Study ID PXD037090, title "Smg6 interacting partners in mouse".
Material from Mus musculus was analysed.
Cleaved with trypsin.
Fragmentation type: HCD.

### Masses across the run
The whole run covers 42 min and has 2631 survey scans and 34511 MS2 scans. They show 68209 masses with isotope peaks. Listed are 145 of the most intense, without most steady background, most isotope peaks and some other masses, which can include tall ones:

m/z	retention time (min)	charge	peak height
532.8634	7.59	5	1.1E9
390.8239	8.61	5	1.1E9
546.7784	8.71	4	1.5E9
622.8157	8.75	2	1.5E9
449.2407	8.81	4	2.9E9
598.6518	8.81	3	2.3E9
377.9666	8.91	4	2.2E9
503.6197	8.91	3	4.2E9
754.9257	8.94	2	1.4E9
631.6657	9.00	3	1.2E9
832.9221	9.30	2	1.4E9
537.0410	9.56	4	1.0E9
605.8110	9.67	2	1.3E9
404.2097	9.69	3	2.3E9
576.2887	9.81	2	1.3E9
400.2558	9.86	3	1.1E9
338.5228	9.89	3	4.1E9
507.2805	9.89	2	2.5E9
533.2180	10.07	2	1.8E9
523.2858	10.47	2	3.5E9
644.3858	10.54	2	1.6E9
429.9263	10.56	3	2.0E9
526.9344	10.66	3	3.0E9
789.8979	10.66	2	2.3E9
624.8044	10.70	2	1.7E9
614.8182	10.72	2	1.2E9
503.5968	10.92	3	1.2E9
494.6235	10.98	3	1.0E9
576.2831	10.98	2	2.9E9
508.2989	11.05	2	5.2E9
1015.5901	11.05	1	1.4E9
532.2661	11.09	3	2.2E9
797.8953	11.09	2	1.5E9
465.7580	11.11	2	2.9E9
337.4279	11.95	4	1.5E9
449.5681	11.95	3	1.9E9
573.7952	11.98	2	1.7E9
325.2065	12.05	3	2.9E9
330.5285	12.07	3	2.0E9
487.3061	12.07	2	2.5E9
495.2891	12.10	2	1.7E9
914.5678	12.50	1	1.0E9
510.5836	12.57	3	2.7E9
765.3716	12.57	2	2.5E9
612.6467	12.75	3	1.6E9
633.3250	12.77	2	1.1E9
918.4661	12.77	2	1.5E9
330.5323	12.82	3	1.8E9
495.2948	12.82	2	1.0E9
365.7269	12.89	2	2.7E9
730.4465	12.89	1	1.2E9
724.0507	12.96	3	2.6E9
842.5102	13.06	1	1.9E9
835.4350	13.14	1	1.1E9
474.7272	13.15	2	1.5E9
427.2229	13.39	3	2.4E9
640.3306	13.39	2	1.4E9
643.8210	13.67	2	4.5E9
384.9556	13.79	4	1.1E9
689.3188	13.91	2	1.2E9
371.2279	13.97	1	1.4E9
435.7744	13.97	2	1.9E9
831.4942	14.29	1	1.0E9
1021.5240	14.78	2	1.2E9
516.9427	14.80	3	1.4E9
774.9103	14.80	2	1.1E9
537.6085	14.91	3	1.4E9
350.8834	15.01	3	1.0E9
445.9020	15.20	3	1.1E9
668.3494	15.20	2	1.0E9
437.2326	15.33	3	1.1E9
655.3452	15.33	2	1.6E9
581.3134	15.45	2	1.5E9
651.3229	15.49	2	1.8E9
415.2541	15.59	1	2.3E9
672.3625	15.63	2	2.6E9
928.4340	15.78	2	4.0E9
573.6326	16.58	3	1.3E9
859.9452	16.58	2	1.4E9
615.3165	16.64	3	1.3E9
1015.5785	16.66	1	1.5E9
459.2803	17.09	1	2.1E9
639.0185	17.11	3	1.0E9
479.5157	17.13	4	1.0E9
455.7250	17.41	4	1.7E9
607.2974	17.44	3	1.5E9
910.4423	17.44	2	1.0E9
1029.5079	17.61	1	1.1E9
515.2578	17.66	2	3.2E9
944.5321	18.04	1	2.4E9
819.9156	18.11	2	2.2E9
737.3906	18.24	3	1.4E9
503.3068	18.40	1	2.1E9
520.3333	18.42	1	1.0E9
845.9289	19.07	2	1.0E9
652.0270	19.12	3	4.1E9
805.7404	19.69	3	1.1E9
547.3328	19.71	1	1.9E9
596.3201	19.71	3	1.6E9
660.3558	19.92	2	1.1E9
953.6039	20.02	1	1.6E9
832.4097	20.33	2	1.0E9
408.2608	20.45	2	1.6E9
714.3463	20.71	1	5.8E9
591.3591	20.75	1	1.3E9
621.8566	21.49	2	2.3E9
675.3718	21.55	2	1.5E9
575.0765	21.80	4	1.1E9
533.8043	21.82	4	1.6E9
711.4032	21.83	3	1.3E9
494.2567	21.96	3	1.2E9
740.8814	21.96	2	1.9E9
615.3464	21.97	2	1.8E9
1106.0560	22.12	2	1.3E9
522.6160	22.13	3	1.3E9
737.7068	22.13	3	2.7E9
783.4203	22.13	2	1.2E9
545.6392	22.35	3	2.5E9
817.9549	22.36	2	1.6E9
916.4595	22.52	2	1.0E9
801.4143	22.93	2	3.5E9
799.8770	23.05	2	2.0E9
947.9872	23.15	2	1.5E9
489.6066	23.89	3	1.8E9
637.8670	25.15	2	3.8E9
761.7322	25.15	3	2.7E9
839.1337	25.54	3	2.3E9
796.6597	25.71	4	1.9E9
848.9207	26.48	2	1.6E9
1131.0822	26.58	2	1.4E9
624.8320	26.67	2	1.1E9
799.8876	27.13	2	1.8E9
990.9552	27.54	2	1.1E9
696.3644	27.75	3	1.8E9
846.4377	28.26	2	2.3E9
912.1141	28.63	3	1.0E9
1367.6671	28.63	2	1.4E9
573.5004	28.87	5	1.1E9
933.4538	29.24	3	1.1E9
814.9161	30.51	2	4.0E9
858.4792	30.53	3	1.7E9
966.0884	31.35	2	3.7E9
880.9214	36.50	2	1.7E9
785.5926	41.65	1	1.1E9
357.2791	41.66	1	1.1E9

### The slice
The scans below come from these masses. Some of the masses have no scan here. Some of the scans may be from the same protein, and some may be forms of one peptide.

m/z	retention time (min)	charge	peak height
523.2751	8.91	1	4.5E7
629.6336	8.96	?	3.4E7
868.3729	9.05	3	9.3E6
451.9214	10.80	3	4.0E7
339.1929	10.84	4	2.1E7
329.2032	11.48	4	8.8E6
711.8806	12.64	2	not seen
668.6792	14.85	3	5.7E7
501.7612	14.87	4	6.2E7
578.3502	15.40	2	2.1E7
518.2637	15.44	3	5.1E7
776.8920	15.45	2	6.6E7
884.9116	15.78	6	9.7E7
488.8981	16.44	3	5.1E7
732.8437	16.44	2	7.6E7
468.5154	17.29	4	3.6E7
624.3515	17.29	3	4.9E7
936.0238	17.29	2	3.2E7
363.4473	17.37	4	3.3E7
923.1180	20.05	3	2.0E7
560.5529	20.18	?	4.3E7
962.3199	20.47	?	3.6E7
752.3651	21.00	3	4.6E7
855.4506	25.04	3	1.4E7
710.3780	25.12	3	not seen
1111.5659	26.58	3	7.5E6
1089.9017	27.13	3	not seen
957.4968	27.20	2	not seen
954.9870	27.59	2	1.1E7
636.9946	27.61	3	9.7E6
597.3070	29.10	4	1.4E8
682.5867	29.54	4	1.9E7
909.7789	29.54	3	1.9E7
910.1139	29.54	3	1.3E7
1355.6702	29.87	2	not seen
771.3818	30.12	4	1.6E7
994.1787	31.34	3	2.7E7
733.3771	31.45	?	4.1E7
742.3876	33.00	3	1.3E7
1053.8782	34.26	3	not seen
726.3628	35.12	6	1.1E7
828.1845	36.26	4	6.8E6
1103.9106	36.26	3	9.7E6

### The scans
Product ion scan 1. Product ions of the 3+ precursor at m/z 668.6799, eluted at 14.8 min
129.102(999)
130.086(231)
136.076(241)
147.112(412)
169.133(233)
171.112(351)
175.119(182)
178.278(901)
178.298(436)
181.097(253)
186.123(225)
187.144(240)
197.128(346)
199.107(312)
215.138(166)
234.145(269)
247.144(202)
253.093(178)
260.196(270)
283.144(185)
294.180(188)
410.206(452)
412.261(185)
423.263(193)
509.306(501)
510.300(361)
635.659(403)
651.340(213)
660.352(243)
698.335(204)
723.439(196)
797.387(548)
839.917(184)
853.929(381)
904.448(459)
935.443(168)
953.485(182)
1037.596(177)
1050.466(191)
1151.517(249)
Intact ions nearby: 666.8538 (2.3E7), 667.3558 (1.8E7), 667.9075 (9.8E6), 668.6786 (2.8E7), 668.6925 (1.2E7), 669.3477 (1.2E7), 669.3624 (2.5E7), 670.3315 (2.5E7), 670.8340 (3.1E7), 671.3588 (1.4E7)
Best hit: VPTISINKTDGC[+57.0215]HAYLSK - high, 99%
Source protein: Adenylyl cyclase-associated protein 1 (Cap1, P40124)
Fragment ions: 129.10 y1-18, 130.09 y1-17, 136.08 imm. Y, 147.11 y1, 169.13 a2, 197.13 b2, 234.15 y2, 635.66 y17^3+, 797.39 y14^2+, 853.93 y15^2+, 904.45 y16^2+, 935.44 y8, 1050.47 y9, 1151.52 y10

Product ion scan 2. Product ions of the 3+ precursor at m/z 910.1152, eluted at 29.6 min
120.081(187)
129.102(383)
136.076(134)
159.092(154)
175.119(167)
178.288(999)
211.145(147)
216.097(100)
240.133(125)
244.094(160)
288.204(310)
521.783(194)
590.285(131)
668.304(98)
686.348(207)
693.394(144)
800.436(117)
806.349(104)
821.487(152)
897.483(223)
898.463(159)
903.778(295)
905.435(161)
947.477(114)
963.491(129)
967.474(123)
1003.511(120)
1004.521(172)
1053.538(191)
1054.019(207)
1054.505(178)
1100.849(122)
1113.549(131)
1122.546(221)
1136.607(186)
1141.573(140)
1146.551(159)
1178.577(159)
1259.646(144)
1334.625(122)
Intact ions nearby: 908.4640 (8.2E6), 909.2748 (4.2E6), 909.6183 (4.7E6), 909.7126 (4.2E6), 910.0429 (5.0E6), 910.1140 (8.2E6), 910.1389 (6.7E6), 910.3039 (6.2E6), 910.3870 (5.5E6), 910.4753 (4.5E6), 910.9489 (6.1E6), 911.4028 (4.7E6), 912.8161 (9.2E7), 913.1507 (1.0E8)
Best hit: ENLQHWSYFEKEWEKYLELR selected as M+1 - fairly high, 90%
Source protein: ADP-ribosylhydrolase ARH1 (Adprh, P54923)
Fragment ions: 120.08 imm. F, 136.08 imm. Y, 159.09 imm. W, 175.12 y1, 216.10 a2, 244.09 b2, 288.20 y2, 693.39 y5, 821.49 y6, 903.78 p-18^3+, 1113.55 y16-17^2+, 1136.61 y8

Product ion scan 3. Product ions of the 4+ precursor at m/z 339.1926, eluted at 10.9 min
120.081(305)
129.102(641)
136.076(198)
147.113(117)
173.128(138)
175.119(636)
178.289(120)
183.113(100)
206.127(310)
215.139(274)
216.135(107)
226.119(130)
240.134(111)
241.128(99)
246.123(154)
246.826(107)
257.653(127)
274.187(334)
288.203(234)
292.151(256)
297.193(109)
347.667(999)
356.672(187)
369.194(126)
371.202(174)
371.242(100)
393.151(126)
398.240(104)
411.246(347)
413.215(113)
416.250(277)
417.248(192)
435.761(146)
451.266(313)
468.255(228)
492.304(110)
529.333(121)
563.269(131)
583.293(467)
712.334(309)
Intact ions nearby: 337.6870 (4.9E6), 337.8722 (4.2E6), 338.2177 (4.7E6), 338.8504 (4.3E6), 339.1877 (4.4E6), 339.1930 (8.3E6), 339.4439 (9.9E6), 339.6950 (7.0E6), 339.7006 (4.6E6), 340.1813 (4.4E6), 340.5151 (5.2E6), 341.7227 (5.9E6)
Best hit: SKVTLLEGDHVR - high, 99%
Source protein: Cold shock domain-containing protein E1 (Csde1, Q91W50)
Fragment ions: 175.12 y1, 206.13 y3^2+, 215.14 int. TL, 216.14 b2, 274.19 y2, 292.15 y5^2+, 297.19 b3-18, 347.67 y6-18^2+, 356.67 y6^2+, 398.24 b4-18, 411.25 y3, 413.22 y7^2+, 416.25 b4, 529.33 b5, 583.29 y5, 712.33 y6

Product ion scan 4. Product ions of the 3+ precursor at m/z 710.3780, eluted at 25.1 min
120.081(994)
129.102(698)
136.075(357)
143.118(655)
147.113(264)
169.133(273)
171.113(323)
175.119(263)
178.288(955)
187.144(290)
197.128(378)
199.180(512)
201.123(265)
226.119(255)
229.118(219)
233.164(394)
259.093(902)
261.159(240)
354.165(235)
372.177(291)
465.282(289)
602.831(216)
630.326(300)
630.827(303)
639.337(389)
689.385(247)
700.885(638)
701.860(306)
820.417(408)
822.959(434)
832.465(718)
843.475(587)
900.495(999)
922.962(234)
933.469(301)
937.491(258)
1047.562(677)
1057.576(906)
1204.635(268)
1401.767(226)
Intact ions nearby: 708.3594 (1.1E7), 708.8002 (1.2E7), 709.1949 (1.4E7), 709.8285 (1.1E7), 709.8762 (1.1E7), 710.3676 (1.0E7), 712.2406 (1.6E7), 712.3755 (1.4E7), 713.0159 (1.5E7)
Best hit: GILDGNSAPVFPQPFGVKER selected as M+1 - fairly high, 90%
Source protein: ADP-ribosylhydrolase ARH1 (Adprh, P54923)
Fragment ions: 120.08 imm. F, 143.12 a2, 171.11 b2, 175.12 y1, 602.83 y10^2+, 700.89 y12^2+, 832.47 y7, 922.96 y17^2+, 1057.58 y9, 1204.64 y10

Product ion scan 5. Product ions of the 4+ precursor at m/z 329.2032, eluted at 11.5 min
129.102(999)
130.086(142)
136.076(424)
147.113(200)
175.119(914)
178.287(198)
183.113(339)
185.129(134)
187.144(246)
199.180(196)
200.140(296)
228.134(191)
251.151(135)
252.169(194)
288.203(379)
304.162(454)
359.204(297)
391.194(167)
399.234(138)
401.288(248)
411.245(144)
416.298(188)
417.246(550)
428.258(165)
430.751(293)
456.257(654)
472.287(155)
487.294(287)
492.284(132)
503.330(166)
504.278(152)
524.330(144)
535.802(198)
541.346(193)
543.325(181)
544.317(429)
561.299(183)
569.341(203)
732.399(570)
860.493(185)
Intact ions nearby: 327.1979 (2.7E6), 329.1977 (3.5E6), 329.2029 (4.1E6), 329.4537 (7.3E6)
Best hit: LLNLKNDSLRK - high, 99%
Source protein: Translin (Tsn, Q62348)
Fragment ions: 129.10 y1-18, 130.09 y1-17, 147.11 y1, 199.18 a2, 200.14 y3-17^2+, 252.17 y4^2+, 416.30 y3, 430.75 y7^2+, 487.29 y8^2+, 503.33 y4, 535.80 y9-17^2+, 544.32 y9^2+, 732.40 y6, 860.49 y7

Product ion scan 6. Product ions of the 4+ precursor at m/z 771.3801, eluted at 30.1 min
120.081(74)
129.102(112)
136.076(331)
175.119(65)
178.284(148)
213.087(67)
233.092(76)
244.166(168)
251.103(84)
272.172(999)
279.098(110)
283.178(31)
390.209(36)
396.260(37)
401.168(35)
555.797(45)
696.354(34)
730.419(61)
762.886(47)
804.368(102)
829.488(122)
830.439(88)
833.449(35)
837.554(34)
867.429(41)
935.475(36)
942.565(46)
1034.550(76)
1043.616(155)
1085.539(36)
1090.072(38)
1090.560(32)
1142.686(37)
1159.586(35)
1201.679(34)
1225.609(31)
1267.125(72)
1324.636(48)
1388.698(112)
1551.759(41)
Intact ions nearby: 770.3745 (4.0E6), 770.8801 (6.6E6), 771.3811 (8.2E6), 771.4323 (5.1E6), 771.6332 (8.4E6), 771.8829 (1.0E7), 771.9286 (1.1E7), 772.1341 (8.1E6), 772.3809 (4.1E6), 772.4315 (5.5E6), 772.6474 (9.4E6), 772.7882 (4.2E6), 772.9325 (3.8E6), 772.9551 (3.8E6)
Best hit: YDTDFYVLDKYPLAVRPFYTMPDPR - low, 60%
Source protein: Aspartate--tRNA ligase, cytoplasmic (Dars1, Q922B2), if the peptide is right
Fragment ions: 120.08 imm. F, 136.08 imm. Y, 175.12 y1, 213.09 int. PD, 251.10 a2, 272.17 y2, 279.10 b2, 830.44 y14^2+, 935.48 y23^3+, 1090.07 y18^2+, 1225.61 b20-18^2+

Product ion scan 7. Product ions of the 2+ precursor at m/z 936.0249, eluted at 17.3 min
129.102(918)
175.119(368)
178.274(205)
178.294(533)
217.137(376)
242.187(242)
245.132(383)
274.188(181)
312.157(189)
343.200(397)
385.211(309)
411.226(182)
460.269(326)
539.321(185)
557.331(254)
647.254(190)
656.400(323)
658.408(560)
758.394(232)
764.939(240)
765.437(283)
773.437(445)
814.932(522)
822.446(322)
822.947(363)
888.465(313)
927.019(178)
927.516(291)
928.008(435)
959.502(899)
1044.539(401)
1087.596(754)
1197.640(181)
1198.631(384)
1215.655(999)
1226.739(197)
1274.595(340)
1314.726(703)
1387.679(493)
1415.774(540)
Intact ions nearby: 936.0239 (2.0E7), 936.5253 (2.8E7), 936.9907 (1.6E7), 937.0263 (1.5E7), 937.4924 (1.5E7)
Best hit: VKDLTVQKADDVVWVR - high, 98%
Source protein: Aspartate--tRNA ligase, cytoplasmic (Dars1, Q922B2)
Fragment ions: 175.12 y1, 274.19 y2, 343.20 b3, 460.27 y3, 539.32 b5-18, 557.33 b5, 656.40 b6, 658.41 y5, 764.94 y13^2+, 765.44 y13^2+ 13C, 773.44 y6, 822.45 y14^2+, 822.95 y14^2+ 13C, 888.47 y7, 927.02 p-18^2+, 927.52 p-17^2+, 959.50 y8, 1087.60 y9, 1197.64 y10-18, 1198.63 y10-17, 1215.66 y10, 1314.73 y11, 1415.77 y12
Probable co-eluting peptide: MILKIDDIRKPGESEE (2+, m/z 936.99): 245.13 b2, 647.25 y6, 1044.54 y9, 1226.74 b10, 1274.60 y11, 1387.68 y12

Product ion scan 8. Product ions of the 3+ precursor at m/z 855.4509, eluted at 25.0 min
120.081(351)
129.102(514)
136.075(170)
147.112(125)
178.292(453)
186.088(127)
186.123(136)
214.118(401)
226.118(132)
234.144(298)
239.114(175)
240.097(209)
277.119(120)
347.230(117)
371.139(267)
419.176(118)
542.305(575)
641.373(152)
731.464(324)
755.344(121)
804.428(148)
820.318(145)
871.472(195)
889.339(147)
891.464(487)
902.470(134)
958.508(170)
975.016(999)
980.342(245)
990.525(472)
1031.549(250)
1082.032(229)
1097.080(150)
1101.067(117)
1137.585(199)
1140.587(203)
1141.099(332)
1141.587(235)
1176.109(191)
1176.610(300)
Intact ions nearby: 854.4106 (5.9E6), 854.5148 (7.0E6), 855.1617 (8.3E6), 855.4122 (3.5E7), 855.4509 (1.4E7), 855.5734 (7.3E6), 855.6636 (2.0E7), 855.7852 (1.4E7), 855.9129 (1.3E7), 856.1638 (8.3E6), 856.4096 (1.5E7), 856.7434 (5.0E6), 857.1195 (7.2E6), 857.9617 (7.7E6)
Best hit: VNASMLPQYIDRPVC[+57.0215]FVGKLEK - fairly high, 90%
Source protein: Replication protein A 14 kDa subunit (Rpa3, Q9CQ71)
Fragment ions: 120.08 imm. F, 129.10 y1-18, 136.08 imm. Y, 147.11 y1, 186.12 a2, 214.12 b2, 975.02 y16^2+, 1031.55 y17^2+, 1097.08 y18^2+, 1140.59 y19^2+, 1176.11 y20^2+, 1176.61 y20^2+ 13C

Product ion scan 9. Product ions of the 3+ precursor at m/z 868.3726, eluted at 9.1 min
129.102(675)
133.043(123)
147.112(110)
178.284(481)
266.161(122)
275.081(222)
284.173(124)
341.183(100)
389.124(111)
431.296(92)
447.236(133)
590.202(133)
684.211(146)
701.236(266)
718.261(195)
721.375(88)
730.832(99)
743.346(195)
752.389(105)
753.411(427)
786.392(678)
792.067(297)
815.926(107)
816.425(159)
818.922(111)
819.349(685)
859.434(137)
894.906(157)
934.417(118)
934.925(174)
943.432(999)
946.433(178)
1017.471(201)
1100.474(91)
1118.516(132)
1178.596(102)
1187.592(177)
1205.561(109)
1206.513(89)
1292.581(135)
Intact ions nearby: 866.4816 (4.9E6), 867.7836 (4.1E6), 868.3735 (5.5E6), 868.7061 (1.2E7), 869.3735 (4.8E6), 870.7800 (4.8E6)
Best hit: C[+57.0215]NNSNQPPSSGPASSTAC[+57.0215]PGNAYHK - high, 99%
Source protein: Nuclear pore complex protein Nup50 (Nup50, Q9JIH2)
Fragment ions: 129.10 y1-18, 133.04 a1, 147.11 y1, 266.16 y2-18, 275.08 b2, 284.17 y2, 389.12 b3, 447.24 y3, 590.20 b5, 701.24 b6-17, 718.26 b6, 730.83 y14^2+, 786.39 y7, 894.91 y18^2+, 934.42 y19-18^2+, 934.93 y19-17^2+, 943.43 y19^2+, 946.43 y8, 1017.47 y9, 1118.52 y10, 1292.58 y12

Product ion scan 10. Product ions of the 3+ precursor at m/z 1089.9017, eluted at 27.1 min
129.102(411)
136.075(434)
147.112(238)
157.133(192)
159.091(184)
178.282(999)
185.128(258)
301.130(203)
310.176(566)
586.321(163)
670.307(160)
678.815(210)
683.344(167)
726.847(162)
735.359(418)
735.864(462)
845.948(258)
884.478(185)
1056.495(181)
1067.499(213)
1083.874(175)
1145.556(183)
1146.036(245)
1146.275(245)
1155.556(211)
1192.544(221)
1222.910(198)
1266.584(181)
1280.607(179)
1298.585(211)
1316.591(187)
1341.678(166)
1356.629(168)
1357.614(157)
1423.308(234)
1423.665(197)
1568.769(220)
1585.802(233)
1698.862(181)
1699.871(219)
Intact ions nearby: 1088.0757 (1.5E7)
Best hit: WRVENQENVSNLVIDDTELKQVAYIYK selected as M+1 - fairly high, 90%
Source protein: Adenylyl cyclase-associated protein 1 (Cap1, P40124)
Fragment ions: 129.10 y1-18, 136.08 imm. Y, 147.11 y1, 159.09 imm. W, 310.18 y2, 586.32 y4, 670.31 b11-17^2+, 678.82 b11^2+, 726.85 b12-17^2+, 735.36 b12^2+, 735.86 b12^2+ 13C, 884.48 y7, 1056.50 b8, 1083.87 p-17^3+, 1155.56 b9, 1356.63 b11, 1568.77 b13, 1585.80 y13, 1698.86 y14, 1699.87 y14 13C

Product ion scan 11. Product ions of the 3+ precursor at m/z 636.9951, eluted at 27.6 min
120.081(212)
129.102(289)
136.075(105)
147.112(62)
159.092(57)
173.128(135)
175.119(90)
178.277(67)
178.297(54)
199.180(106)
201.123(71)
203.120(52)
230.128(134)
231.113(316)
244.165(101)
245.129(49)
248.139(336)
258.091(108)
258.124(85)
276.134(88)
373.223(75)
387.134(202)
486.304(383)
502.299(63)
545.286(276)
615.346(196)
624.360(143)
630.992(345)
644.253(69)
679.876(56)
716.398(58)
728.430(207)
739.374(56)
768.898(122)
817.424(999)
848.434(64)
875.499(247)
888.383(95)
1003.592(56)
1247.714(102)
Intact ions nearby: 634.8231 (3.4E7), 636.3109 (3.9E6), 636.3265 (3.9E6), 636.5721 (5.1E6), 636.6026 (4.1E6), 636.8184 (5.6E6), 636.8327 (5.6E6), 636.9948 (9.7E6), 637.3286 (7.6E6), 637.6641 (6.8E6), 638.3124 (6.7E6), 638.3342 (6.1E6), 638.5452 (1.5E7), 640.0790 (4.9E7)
Best hit: QFPC[+57.0215]EPFKFLEPTLR - high, 99%
Source protein: Aspartate--tRNA ligase, cytoplasmic (Dars1, Q922B2)
Fragment ions: 120.08 imm. F, 175.12 y1, 245.13 int. FP, 248.14 a2, 258.09 int. PC[+57.0215], 258.12 b2-18, 276.13 b2, 373.22 int. PFK, 387.13 int. PC[+57.0215]E, 486.30 y4, 502.30 y8^2+, 545.29 y13^3+, 615.35 y5, 624.36 y10^2+, 630.99 p-18^3+, 644.25 b5-18, 679.88 y11-18^2+, 728.43 y6, 768.90 y12^2+, 817.42 y13^2+, 875.50 y7, 1003.59 y8, 1247.71 y10

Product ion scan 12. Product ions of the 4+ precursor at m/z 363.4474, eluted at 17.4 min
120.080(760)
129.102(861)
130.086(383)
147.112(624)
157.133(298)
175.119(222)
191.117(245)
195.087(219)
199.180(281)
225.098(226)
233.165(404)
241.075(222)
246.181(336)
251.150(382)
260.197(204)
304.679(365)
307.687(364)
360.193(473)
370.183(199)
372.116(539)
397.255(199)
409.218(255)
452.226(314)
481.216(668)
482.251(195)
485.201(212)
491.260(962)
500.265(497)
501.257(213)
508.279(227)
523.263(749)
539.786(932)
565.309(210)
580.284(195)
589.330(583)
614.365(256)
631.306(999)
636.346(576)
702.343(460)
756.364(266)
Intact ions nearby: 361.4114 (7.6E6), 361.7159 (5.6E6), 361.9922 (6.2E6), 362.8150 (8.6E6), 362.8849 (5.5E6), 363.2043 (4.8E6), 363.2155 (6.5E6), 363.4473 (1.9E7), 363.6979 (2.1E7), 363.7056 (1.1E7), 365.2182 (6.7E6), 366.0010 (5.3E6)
Best hit: no peptide assigned

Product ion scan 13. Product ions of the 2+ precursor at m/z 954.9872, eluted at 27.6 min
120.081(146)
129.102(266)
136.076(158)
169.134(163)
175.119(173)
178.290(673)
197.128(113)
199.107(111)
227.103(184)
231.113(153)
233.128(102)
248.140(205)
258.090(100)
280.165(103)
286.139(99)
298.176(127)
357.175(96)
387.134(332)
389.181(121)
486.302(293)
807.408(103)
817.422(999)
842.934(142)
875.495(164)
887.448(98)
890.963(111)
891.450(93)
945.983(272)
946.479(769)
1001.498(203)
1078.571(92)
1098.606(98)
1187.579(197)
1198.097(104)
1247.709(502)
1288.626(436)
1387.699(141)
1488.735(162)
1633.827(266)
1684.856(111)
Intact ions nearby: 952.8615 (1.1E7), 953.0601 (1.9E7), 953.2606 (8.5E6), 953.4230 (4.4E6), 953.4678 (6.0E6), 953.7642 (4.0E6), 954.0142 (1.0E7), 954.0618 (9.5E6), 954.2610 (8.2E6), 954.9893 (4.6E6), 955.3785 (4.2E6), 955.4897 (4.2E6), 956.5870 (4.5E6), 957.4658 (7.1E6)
The same neutral mass as scan 11, at another charge and at about the same time. The peaks in common include scan 11's y1, y4, y7, y10 and y13^2+.
Best hit: QFPC[+57.0215]EPFKFLEPTLR - fairly high, 90%
Source protein: Aspartate--tRNA ligase, cytoplasmic (Dars1, Q922B2)
Fragment ions: 120.08 imm. F, 175.12 y1, 199.11 int. PT, 227.10 int. EP, 248.14 a2, 258.09 int. PC[+57.0215], 387.13 int. PC[+57.0215]E, 486.30 y4, 817.42 y13^2+, 875.50 y7, 890.96 y14^2+, 945.98 p-18^2+, 946.48 p-17^2+, 1247.71 y10, 1633.83 y13

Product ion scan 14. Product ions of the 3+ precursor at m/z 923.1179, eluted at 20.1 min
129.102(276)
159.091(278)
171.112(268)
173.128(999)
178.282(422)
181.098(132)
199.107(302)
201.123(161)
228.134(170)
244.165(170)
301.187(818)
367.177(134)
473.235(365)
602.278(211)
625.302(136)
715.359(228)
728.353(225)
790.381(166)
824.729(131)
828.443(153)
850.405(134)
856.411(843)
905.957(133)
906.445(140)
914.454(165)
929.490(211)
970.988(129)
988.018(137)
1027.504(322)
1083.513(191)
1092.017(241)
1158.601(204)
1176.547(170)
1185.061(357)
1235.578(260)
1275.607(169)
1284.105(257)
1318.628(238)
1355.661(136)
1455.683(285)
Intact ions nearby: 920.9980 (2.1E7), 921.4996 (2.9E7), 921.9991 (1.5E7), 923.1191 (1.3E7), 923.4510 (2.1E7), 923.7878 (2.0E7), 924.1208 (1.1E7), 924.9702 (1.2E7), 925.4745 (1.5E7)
Best hit: SLPTWENENKIHC[+57.0215]TQTLLEGDGPK - high, 99%
Source protein: Cellular retinoic acid-binding protein 1 (Crabp1, P62965)
Fragment ions: 129.10 y1-18, 159.09 imm. W, 171.11 int. PT-28, 173.13 a2, 181.10 int. PT-18, 199.11 int. PT, 201.12 b2, 244.17 y2, 301.19 y3, 473.24 y5, 602.28 y6, 715.36 y7, 728.35 y13^2+, 828.44 y8, 856.41 y22^3+, 905.96 y16^2+, 929.49 y9, 1027.50 y18^2+, 1083.51 y19-17^2+, 1092.02 y19^2+, 1158.60 y11, 1185.06 y20^2+, 1235.58 y21^2+, 1275.61 y22-17^2+, 1284.11 y22^2+, 1318.63 y12, 1455.68 y13

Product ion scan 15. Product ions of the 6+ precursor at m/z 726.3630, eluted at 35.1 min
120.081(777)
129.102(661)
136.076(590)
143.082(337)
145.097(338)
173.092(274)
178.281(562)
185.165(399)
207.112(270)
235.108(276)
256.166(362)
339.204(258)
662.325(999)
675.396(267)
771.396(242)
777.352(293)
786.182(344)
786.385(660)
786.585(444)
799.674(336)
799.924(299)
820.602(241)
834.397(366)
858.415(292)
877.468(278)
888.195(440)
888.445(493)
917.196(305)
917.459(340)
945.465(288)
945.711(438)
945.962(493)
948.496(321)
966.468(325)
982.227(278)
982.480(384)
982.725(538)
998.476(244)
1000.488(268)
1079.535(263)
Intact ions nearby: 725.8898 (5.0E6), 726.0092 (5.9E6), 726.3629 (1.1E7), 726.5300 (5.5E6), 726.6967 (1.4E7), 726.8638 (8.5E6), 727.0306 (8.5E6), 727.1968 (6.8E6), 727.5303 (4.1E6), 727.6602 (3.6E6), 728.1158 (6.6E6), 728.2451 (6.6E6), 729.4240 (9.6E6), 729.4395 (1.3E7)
Best hit: [+43.0058]-VITAFNDGLNHLDSLKGTFASLSELHC[+57.0215]DKLHVDPENFR - very low, 35%
Source protein: Beta-globin (Hbb-bs, A8DUK4), if the peptide is right
Fragment ions: 120.08 imm. F, 143.08 b1, 256.17 b2, 339.20 b3-18, 662.33 y5, 777.35 y6, 786.39 b7-18, 858.42 y7-18, 998.48 y16^2+

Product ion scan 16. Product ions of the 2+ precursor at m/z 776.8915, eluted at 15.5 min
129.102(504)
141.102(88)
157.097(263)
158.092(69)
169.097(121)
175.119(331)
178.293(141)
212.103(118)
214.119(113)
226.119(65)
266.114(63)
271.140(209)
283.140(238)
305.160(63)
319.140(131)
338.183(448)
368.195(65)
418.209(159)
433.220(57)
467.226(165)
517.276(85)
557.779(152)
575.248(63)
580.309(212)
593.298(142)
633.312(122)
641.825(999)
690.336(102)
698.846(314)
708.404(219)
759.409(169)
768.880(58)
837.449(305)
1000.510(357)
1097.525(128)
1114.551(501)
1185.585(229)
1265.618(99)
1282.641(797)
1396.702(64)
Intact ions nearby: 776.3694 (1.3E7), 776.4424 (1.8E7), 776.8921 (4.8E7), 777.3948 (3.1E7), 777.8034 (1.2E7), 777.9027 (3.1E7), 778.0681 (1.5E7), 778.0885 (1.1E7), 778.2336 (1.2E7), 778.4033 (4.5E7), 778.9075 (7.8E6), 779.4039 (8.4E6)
Best hit: GVNPANYEKLEYR - high, 99%
Source protein: ADP-ribosylhydrolase ARH1 (Adprh, P54923)
Fragment ions: 129.10 a2, 141.10 int. PA-28, 157.10 b2, 158.09 y1-17, 169.10 int. PA, 175.12 y1, 212.10 int. NP, 214.12 int. VN, 271.14 b3, 283.14 int. NPA, 338.18 y2, 368.20 b4, 467.23 y3, 557.78 y8^2+, 575.25 int. PANYE, 580.31 y4, 593.30 y9^2+, 633.31 y10-17^2+, 641.83 y10^2+, 690.34 y11-17^2+, 698.85 y11^2+, 708.40 y5, 837.45 y6, 1000.51 y7, 1097.53 y8-17, 1114.55 y8, 1185.59 y9, 1265.62 y10-17, 1282.64 y10

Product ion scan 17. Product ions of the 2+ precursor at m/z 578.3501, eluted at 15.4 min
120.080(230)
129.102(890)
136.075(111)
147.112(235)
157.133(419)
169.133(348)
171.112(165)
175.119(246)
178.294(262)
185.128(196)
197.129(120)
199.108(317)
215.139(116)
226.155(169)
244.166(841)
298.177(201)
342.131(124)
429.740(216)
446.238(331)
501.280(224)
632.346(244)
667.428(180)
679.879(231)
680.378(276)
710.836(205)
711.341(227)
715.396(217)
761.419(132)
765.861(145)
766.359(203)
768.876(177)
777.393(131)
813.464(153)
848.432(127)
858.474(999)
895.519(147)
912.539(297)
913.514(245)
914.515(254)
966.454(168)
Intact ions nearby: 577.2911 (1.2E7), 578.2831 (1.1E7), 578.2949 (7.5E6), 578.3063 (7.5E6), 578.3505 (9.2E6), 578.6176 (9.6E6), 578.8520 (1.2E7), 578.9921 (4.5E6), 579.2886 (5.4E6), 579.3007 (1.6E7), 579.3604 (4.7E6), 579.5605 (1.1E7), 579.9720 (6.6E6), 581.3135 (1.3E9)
Best hit: KINGMVGLVPK - fairly high, 90%
Source protein: SH2/SH3 adapter protein Nck1 (Nck1, Q99M51)
Fragment ions: 129.10 y1-18, 147.11 y1, 226.16 y2-18, 244.17 y2, 813.46 b8, 912.54 b9, 914.52 y9

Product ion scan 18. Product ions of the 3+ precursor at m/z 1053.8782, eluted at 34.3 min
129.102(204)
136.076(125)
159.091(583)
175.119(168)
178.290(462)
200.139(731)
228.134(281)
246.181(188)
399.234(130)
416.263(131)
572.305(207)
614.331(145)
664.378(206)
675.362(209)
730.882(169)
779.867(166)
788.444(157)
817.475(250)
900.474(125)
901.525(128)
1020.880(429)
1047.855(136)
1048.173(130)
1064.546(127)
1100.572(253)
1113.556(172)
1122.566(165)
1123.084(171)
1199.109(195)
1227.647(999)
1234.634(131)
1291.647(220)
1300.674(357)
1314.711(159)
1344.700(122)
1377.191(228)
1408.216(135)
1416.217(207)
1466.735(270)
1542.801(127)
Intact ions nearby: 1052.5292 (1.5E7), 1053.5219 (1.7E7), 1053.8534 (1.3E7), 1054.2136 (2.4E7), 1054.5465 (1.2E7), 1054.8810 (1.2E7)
Best hit: NITGSSPVADFSAIKELDTLNNEIVDLQR - fairly high, 90%
Source protein: Epidermal growth factor receptor substrate 15 (Eps15, P42567)
Fragment ions: 175.12 y1, 200.14 a2, 228.13 b2, 399.23 y3-17, 416.26 y3, 900.47 y15^2+, 1047.86 p-18^3+, 1100.57 y9, 1300.67 y23^2+, 1314.71 y11, 1416.22 y26^2+, 1466.74 y27^2+, 1542.80 y13
Probable co-eluting peptide: GYWGLDASAQTTSHELTIPNDLIGC[+57.0215]IIGR (3+, m/z 1053.52): 675.36 y6, 788.44 y7, 901.53 y8, 1227.65 y11

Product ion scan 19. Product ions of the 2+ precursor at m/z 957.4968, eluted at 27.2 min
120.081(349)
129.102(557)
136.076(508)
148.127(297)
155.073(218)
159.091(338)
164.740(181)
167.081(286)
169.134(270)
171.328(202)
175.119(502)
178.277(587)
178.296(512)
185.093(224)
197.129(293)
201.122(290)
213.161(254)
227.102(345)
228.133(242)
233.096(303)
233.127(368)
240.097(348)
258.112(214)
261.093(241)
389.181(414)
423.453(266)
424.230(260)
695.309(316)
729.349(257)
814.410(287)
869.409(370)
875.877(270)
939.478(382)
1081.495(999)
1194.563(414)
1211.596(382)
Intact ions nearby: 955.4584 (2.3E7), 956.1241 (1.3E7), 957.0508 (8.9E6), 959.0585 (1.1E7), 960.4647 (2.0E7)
Best hit: none found

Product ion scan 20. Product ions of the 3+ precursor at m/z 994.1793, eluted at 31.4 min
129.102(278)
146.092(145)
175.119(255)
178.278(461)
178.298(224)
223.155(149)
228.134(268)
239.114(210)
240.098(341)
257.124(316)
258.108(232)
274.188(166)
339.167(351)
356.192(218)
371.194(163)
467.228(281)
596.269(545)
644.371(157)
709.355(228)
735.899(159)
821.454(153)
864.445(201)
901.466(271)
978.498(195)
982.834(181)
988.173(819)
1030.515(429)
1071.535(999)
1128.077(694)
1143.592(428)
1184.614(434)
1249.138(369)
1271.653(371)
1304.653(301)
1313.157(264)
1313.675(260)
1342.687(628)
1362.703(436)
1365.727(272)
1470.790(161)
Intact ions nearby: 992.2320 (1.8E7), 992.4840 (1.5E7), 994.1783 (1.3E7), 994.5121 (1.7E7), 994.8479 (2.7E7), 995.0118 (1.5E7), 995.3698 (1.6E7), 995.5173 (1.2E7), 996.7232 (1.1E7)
Best hit: QQVQELLGELDEQKAQLEEQLQEVR - high, 99%
Source protein: Epidermal growth factor receptor substrate 15 (Eps15, P42567)
Fragment ions: 175.12 y1, 228.13 int. QV, 239.11 b2-18, 240.10 b2-17, 257.12 b2, 258.11 int. QE, 274.19 y2, 339.17 b3-17, 356.19 b3, 371.19 int. QEL, 467.23 b4-17, 596.27 b5-17, 644.37 y5, 709.36 b6-17, 735.90 y12^2+, 821.45 b7-18, 864.45 y14^2+, 901.47 y7, 978.50 y16^2+, 988.17 p-18^3+, 1030.52 y8, 1071.54 y18^2+, 1128.08 y19^2+, 1143.59 y9, 1184.61 y20^2+, 1249.14 y21^2+, 1271.65 y10, 1304.65 y22-17^2+, 1313.16 y22^2+, 1342.69 y11, 1362.70 y23^2+, 1470.79 y12

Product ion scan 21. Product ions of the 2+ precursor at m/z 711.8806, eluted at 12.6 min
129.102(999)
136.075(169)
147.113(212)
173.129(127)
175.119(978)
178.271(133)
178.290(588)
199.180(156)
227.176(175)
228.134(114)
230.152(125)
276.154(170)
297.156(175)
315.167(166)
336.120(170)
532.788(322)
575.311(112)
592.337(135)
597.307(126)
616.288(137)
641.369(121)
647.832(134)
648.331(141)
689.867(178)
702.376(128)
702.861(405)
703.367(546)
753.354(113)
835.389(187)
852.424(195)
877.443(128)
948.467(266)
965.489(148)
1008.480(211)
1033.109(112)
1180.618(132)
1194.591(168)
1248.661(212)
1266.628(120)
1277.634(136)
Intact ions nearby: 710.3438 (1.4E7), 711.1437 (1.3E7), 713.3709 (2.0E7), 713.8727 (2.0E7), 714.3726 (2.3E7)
Best hit: KTEVLMENFRR - high, 99%
Source protein: RuvB-like 1 (Ruvbl1, P60122)
Fragment ions: 175.12 y1, 230.15 b2, 532.79 y8^2+, 575.31 y4-17, 592.34 y4, 597.31 y9^2+, 647.83 y10^2+, 648.33 y10^2+ 13C, 702.38 b6, 702.86 p-18^2+, 703.37 p-17^2+, 835.39 y6-17, 852.42 y6, 948.47 y7-17, 965.49 y7, 1248.66 b10, 1277.63 y10-17

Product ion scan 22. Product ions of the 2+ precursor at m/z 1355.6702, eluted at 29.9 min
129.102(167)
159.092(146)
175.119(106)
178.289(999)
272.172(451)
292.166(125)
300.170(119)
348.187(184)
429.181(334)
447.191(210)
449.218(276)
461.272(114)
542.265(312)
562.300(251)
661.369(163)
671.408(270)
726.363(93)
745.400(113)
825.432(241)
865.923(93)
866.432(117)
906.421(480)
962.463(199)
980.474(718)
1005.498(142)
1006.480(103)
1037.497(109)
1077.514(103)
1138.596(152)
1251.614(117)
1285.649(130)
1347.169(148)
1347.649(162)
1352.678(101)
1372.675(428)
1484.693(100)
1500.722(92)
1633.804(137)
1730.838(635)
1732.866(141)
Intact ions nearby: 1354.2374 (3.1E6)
Best hit: DIMSIYKEPPPGMFVVPDTVDMTK - fairly high, 90%
Source protein: Ubiquitin-conjugating enzyme E2 Z (Ube2z, Q3UE37)
Fragment ions: 129.10 y1-18, 292.17 int. PPP, 429.18 b4-18, 447.19 b4, 542.27 b5-18, 865.92 y16^2+, 866.43 y16^2+ 13C, 906.42 y8, 962.46 b8-18, 980.47 b8, 1005.50 y9, 1077.51 b9, 1251.61 y11, 1347.17 p-17^2+, 1633.80 y15, 1730.84 y16

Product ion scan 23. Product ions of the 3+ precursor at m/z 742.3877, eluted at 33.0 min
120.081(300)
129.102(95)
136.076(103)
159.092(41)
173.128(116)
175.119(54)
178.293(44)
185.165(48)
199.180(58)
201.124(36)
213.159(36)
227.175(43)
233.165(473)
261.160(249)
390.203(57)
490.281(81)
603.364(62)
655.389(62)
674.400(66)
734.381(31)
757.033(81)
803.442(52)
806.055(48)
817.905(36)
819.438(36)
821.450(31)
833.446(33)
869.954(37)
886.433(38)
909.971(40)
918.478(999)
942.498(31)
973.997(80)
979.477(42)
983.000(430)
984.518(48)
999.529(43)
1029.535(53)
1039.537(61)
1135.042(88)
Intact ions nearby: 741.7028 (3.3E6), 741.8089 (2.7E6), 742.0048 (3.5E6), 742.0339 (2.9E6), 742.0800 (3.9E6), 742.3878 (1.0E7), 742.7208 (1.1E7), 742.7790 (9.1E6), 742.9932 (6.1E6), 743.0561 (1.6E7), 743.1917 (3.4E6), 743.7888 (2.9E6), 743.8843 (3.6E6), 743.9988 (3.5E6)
Best hit: FLEPTLRLEYC[+57.0215]EALAMLR - high, 99%
Source protein: Aspartate--tRNA ligase, cytoplasmic (Dars1, Q922B2)
Fragment ions: 120.08 imm. F, 136.08 imm. Y, 175.12 y1, 233.17 a2, 261.16 b2, 390.20 b3, 490.28 y4, 603.36 y5, 674.40 y6, 803.44 y7, 869.95 y14^2+, 909.97 y15-17^2+, 918.48 y15^2+, 974.00 y16-18^2+, 983.00 y16^2+, 1039.54 y17^2+

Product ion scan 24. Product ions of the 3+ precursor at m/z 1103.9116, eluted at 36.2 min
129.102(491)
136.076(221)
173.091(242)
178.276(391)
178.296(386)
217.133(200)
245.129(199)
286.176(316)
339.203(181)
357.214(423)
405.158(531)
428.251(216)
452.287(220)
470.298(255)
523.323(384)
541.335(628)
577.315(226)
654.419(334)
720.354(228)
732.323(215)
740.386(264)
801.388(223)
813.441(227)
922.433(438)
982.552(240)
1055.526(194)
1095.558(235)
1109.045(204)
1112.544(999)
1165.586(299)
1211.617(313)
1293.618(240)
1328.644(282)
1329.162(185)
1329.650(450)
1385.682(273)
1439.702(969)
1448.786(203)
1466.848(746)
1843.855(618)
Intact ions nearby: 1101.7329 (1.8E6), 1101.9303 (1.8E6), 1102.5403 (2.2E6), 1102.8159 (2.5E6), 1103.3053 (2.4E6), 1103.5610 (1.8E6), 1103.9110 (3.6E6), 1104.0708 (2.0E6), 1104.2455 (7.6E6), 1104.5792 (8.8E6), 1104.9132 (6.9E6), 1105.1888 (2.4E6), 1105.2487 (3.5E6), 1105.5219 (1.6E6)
Best hit: TALALAIAQELGSKVPFC[+57.0215]PMVGSEVYSTEIK - fairly high, 90%
Source protein: RuvB-like 1 (Ruvbl1, P60122)
Fragment ions: 129.10 y1-18, 136.08 imm. Y, 173.09 b2, 217.13 int. PF-28, 245.13 int. PF, 286.18 b3, 339.20 b4-18, 357.21 b4, 405.16 int. PFC[+57.0215], 452.29 b5-18, 470.30 b5, 523.32 b6-18, 541.34 b6, 577.32 y5, 654.42 b7, 720.35 y13^2+, 732.32 int. PFC[+57.0215]PMV, 740.39 y6, 922.43 y16^2+, 982.55 b10, 1055.53 y9, 1112.54 y10, 1211.62 y11, 1328.64 y24^2+, 1439.70 y13, 1466.85 b15, 1843.86 y16

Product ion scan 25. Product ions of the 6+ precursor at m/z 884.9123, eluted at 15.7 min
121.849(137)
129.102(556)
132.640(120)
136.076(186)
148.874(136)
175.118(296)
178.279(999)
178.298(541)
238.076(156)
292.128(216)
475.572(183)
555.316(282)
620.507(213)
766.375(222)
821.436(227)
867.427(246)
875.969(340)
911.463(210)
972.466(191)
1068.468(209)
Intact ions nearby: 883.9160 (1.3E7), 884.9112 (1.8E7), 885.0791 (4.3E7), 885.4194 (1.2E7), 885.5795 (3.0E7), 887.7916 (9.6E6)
Best hit: no confident match

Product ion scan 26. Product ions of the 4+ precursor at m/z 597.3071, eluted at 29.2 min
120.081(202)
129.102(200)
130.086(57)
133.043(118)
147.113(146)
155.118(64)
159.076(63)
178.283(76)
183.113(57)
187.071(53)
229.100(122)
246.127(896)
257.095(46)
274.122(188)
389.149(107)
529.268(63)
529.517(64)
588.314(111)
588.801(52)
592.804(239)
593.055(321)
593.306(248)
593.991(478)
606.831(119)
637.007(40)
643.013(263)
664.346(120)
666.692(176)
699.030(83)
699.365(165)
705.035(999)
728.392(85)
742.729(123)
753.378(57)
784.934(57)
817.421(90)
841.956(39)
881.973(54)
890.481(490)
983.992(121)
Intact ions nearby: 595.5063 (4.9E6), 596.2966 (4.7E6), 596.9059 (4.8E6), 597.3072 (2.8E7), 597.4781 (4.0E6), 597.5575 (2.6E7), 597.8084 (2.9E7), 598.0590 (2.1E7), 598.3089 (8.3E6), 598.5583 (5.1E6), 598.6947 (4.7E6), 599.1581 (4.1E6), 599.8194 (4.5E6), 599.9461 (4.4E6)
Best hit: TGLPSALLAHIWSLC[+57.0215]DTKGC[+57.0215]GK selected as M+1 - very low, 25%
Source protein: Epidermal growth factor receptor substrate 15 (Eps15, P42567), if the peptide is right
Fragment ions: 129.10 y1-18, 130.09 y1-17, 133.04 imm. C(cam), 147.11 y1, 159.08 b2, 529.27 y19^4+, 529.52 y19^4+ 13C, 592.80 p-17^4+, 593.06 p-17^4+ 13C, 593.31 p-17^4+ 13C2

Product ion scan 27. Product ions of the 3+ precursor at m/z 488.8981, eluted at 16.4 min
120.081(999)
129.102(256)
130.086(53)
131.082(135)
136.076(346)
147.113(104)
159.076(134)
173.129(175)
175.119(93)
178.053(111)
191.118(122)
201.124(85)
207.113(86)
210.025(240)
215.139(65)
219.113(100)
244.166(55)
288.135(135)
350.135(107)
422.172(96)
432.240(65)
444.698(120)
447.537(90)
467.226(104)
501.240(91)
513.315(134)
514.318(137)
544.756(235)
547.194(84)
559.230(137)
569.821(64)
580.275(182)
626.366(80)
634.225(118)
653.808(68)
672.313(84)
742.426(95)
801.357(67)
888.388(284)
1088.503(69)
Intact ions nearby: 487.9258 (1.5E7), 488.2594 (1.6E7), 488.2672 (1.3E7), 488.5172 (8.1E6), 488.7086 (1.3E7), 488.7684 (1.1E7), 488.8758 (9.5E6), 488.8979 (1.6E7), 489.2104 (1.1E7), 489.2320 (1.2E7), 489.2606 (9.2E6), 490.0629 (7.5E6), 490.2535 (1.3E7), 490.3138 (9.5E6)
Best hit: GTFASLSELHC[+57.0215]DK - high, 99%
Source protein: Beta-globin (Hbb-bs, A8DUK4) (or a close relative)
Fragment ions: 120.08 imm. F, 129.10 y1-18, 130.09 y1-17, 131.08 a2, 147.11 y1, 159.08 b2, 173.13 int. SL-28, 191.12 int. FA-28, 201.12 int. SL, 219.11 int. FA, 288.14 b3-18, 422.17 y3, 444.70 y7^2+, 467.23 int. SELH, 501.24 y8^2+, 544.76 y9^2+, 559.23 y4, 580.28 y10^2+, 653.81 y11^2+, 672.31 y5, 801.36 y6, 888.39 y7, 1088.50 y9

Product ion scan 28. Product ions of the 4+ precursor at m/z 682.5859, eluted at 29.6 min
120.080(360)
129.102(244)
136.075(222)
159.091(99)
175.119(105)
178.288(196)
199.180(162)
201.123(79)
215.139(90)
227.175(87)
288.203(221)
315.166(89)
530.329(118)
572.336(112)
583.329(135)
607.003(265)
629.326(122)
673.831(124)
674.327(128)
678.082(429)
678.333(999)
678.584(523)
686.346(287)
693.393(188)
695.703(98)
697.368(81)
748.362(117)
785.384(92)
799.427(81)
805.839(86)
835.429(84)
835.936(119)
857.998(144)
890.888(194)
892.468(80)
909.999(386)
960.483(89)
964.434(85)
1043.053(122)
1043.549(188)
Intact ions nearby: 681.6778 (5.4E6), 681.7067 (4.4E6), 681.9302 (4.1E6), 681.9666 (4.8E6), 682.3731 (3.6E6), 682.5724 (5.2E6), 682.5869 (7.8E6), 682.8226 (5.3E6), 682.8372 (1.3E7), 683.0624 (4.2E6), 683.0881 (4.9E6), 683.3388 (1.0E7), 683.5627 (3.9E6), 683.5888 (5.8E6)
Best hit: ENLQHWSYFEKEWEKYLELR - fairly high, 90%
Source protein: ADP-ribosylhydrolase ARH1 (Adprh, P54923)
Fragment ions: 120.08 imm. F, 136.08 imm. Y, 159.09 imm. W, 175.12 y1, 288.20 y2, 530.33 y4, 678.08 p-18^4+, 678.33 p-17^4+, 678.58 p-17^4+ 13C, 693.39 y5, 697.37 y10^2+, 748.36 y16^3+, 835.43 y12^2+, 835.94 y12^2+ 13C, 960.48 y14^2+

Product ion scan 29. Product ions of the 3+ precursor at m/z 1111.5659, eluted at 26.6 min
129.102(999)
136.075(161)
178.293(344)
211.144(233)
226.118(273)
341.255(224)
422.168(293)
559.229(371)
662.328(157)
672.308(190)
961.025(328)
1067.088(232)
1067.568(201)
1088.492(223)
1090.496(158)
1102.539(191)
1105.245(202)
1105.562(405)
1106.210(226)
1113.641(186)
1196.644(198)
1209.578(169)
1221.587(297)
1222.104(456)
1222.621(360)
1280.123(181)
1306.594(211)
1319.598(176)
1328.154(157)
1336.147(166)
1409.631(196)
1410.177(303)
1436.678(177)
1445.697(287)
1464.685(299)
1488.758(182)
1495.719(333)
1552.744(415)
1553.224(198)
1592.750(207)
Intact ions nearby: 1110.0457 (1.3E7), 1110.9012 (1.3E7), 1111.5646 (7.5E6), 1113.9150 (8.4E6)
Best hit: KVITAFNDGLNHLDSLKGTFASLSELHC[+57.0215]DK selected as M+2 - medium, 80%; alternatively KVITAFNDGLN[+0.9840]HLDSLKGTFASLSELHC[+57.0215]DK selected as M+1 - very low, 5%
Source protein: Beta-globin (Hbb-bs, A8DUK4)
Fragment ions for the leading candidate: 129.10 y1-18, 211.14 b2-17, 341.26 b3, 422.17 y3, 559.23 y4, 672.31 y5, 1088.49 y9, 1221.59 y22^2+, 1306.59 y11, 1336.15 y24^2+, 1436.68 y26-17^2+, 1464.69 y13, 1495.72 y27^2+, 1592.75 y14

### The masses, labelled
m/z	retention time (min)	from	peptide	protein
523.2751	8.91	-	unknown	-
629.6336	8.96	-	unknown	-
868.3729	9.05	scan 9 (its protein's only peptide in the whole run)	C[+57.0215]NNSNQPPSSGPASSTAC[+57.0215]PGNAYHK	Nup50 (rests on one peptide)
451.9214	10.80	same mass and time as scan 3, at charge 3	SKVTLLEGDHVR	Csde1
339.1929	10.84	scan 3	SKVTLLEGDHVR	Csde1
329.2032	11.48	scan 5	LLNLKNDSLRK	Tsn
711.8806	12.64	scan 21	KTEVLMENFRR	Ruvbl1
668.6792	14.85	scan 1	VPTISINKTDGC[+57.0215]HAYLSK	Cap1
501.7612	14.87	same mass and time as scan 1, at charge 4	VPTISINKTDGC[+57.0215]HAYLSK	Cap1
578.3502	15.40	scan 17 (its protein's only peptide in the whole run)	KINGMVGLVPK	Nck1 (rests on one peptide)
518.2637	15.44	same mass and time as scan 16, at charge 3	GVNPANYEKLEYR	Adprh
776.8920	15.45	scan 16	GVNPANYEKLEYR	Adprh
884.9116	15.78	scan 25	unknown	-
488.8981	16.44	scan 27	GTFASLSELHC[+57.0215]DK	Hbb-bs (or a close relative)
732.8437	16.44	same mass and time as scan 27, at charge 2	GTFASLSELHC[+57.0215]DK	Hbb-bs (or a close relative)
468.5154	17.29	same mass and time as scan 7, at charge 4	VKDLTVQKADDVVWVR	Dars1
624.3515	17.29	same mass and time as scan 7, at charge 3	VKDLTVQKADDVVWVR	Dars1
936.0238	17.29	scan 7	VKDLTVQKADDVVWVR	Dars1
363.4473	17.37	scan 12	unknown	-
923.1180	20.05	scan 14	SLPTWENENKIHC[+57.0215]TQTLLEGDGPK	Crabp1
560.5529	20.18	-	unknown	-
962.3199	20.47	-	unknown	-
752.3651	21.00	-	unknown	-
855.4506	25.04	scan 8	VNASMLPQYIDRPVC[+57.0215]FVGKLEK	Rpa3
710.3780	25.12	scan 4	GILDGNSAPVFPQPFGVKER selected as M+1	Adprh
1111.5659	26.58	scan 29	KVITAFNDGLNHLDSLKGTFASLSELHC[+57.0215]DK selected as M+2 (uncertain)	Hbb-bs
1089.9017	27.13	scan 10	WRVENQENVSNLVIDDTELKQVAYIYK selected as M+1	Cap1
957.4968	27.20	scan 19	unknown	-
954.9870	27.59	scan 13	QFPC[+57.0215]EPFKFLEPTLR	Dars1
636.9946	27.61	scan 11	QFPC[+57.0215]EPFKFLEPTLR	Dars1
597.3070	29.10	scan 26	TGLPSALLAHIWSLC[+57.0215]DTKGC[+57.0215]GK selected as M+1 (only a guess)	Eps15, if the peptide is right
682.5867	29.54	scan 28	ENLQHWSYFEKEWEKYLELR	Adprh
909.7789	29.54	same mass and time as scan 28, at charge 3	ENLQHWSYFEKEWEKYLELR	Adprh
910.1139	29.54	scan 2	ENLQHWSYFEKEWEKYLELR selected as M+1	Adprh
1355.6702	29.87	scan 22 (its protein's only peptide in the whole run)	DIMSIYKEPPPGMFVVPDTVDMTK	Ube2z (rests on one peptide)
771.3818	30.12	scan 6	YDTDFYVLDKYPLAVRPFYTMPDPR (uncertain)	Dars1, if the peptide is right
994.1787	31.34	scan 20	QQVQELLGELDEQKAQLEEQLQEVR	Eps15
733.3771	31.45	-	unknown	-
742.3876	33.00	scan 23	FLEPTLRLEYC[+57.0215]EALAMLR	Dars1
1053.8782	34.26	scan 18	NITGSSPVADFSAIKELDTLNNEIVDLQR	Eps15
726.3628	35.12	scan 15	[+43.0058]-VITAFNDGLNHLDSLKGTFASLSELHC[+57.0215]DKLHVDPENFR (only a guess)	Hbb-bs, if the peptide is right
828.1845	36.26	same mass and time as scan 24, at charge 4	TALALAIAQELGSKVPFC[+57.0215]PMVGSEVYSTEIK	Ruvbl1
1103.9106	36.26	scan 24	TALALAIAQELGSKVPFC[+57.0215]PMVGSEVYSTEIK	Ruvbl1

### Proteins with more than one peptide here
- Scans 1 and 10: 2 peptides of Adenylyl cyclase-associated protein 1 (Cap1, P40124). These scans cover residues 328-354 and 404-421 of its 474 residues.
- Scans 2, 4, 16 and 28: 3 peptides of ADP-ribosylhydrolase ARH1 (Adprh, P54923). These scans cover residues 220-259 and 327-339 of its 362 residues.
- Scans 7, 11, 13 and 23: 3 peptides of Aspartate--tRNA ligase, cytoplasmic (Dars1, Q922B2). These scans cover residues 48-63 and 331-356 of its 501 residues. Scan 6 may belong here too.
- Scans 18 and 20: 2 peptides of Epidermal growth factor receptor substrate 15 (Eps15, P42567). These scans cover residues 319-347 and 392-416 of its 897 residues. Scan 26 may belong here too.
- Scans 21 and 24: 2 peptides of RuvB-like 1 (Ruvbl1, P60122). These scans cover residues 77-118 of its 456 residues.
- Scans 27 and 29: 2 peptides of Beta-globin (Hbb-bs, A8DUK4). These scans cover residues 67-96 of its 147 residues. 1 of the peptides could also come from a close relative. Scan 15 may belong here too.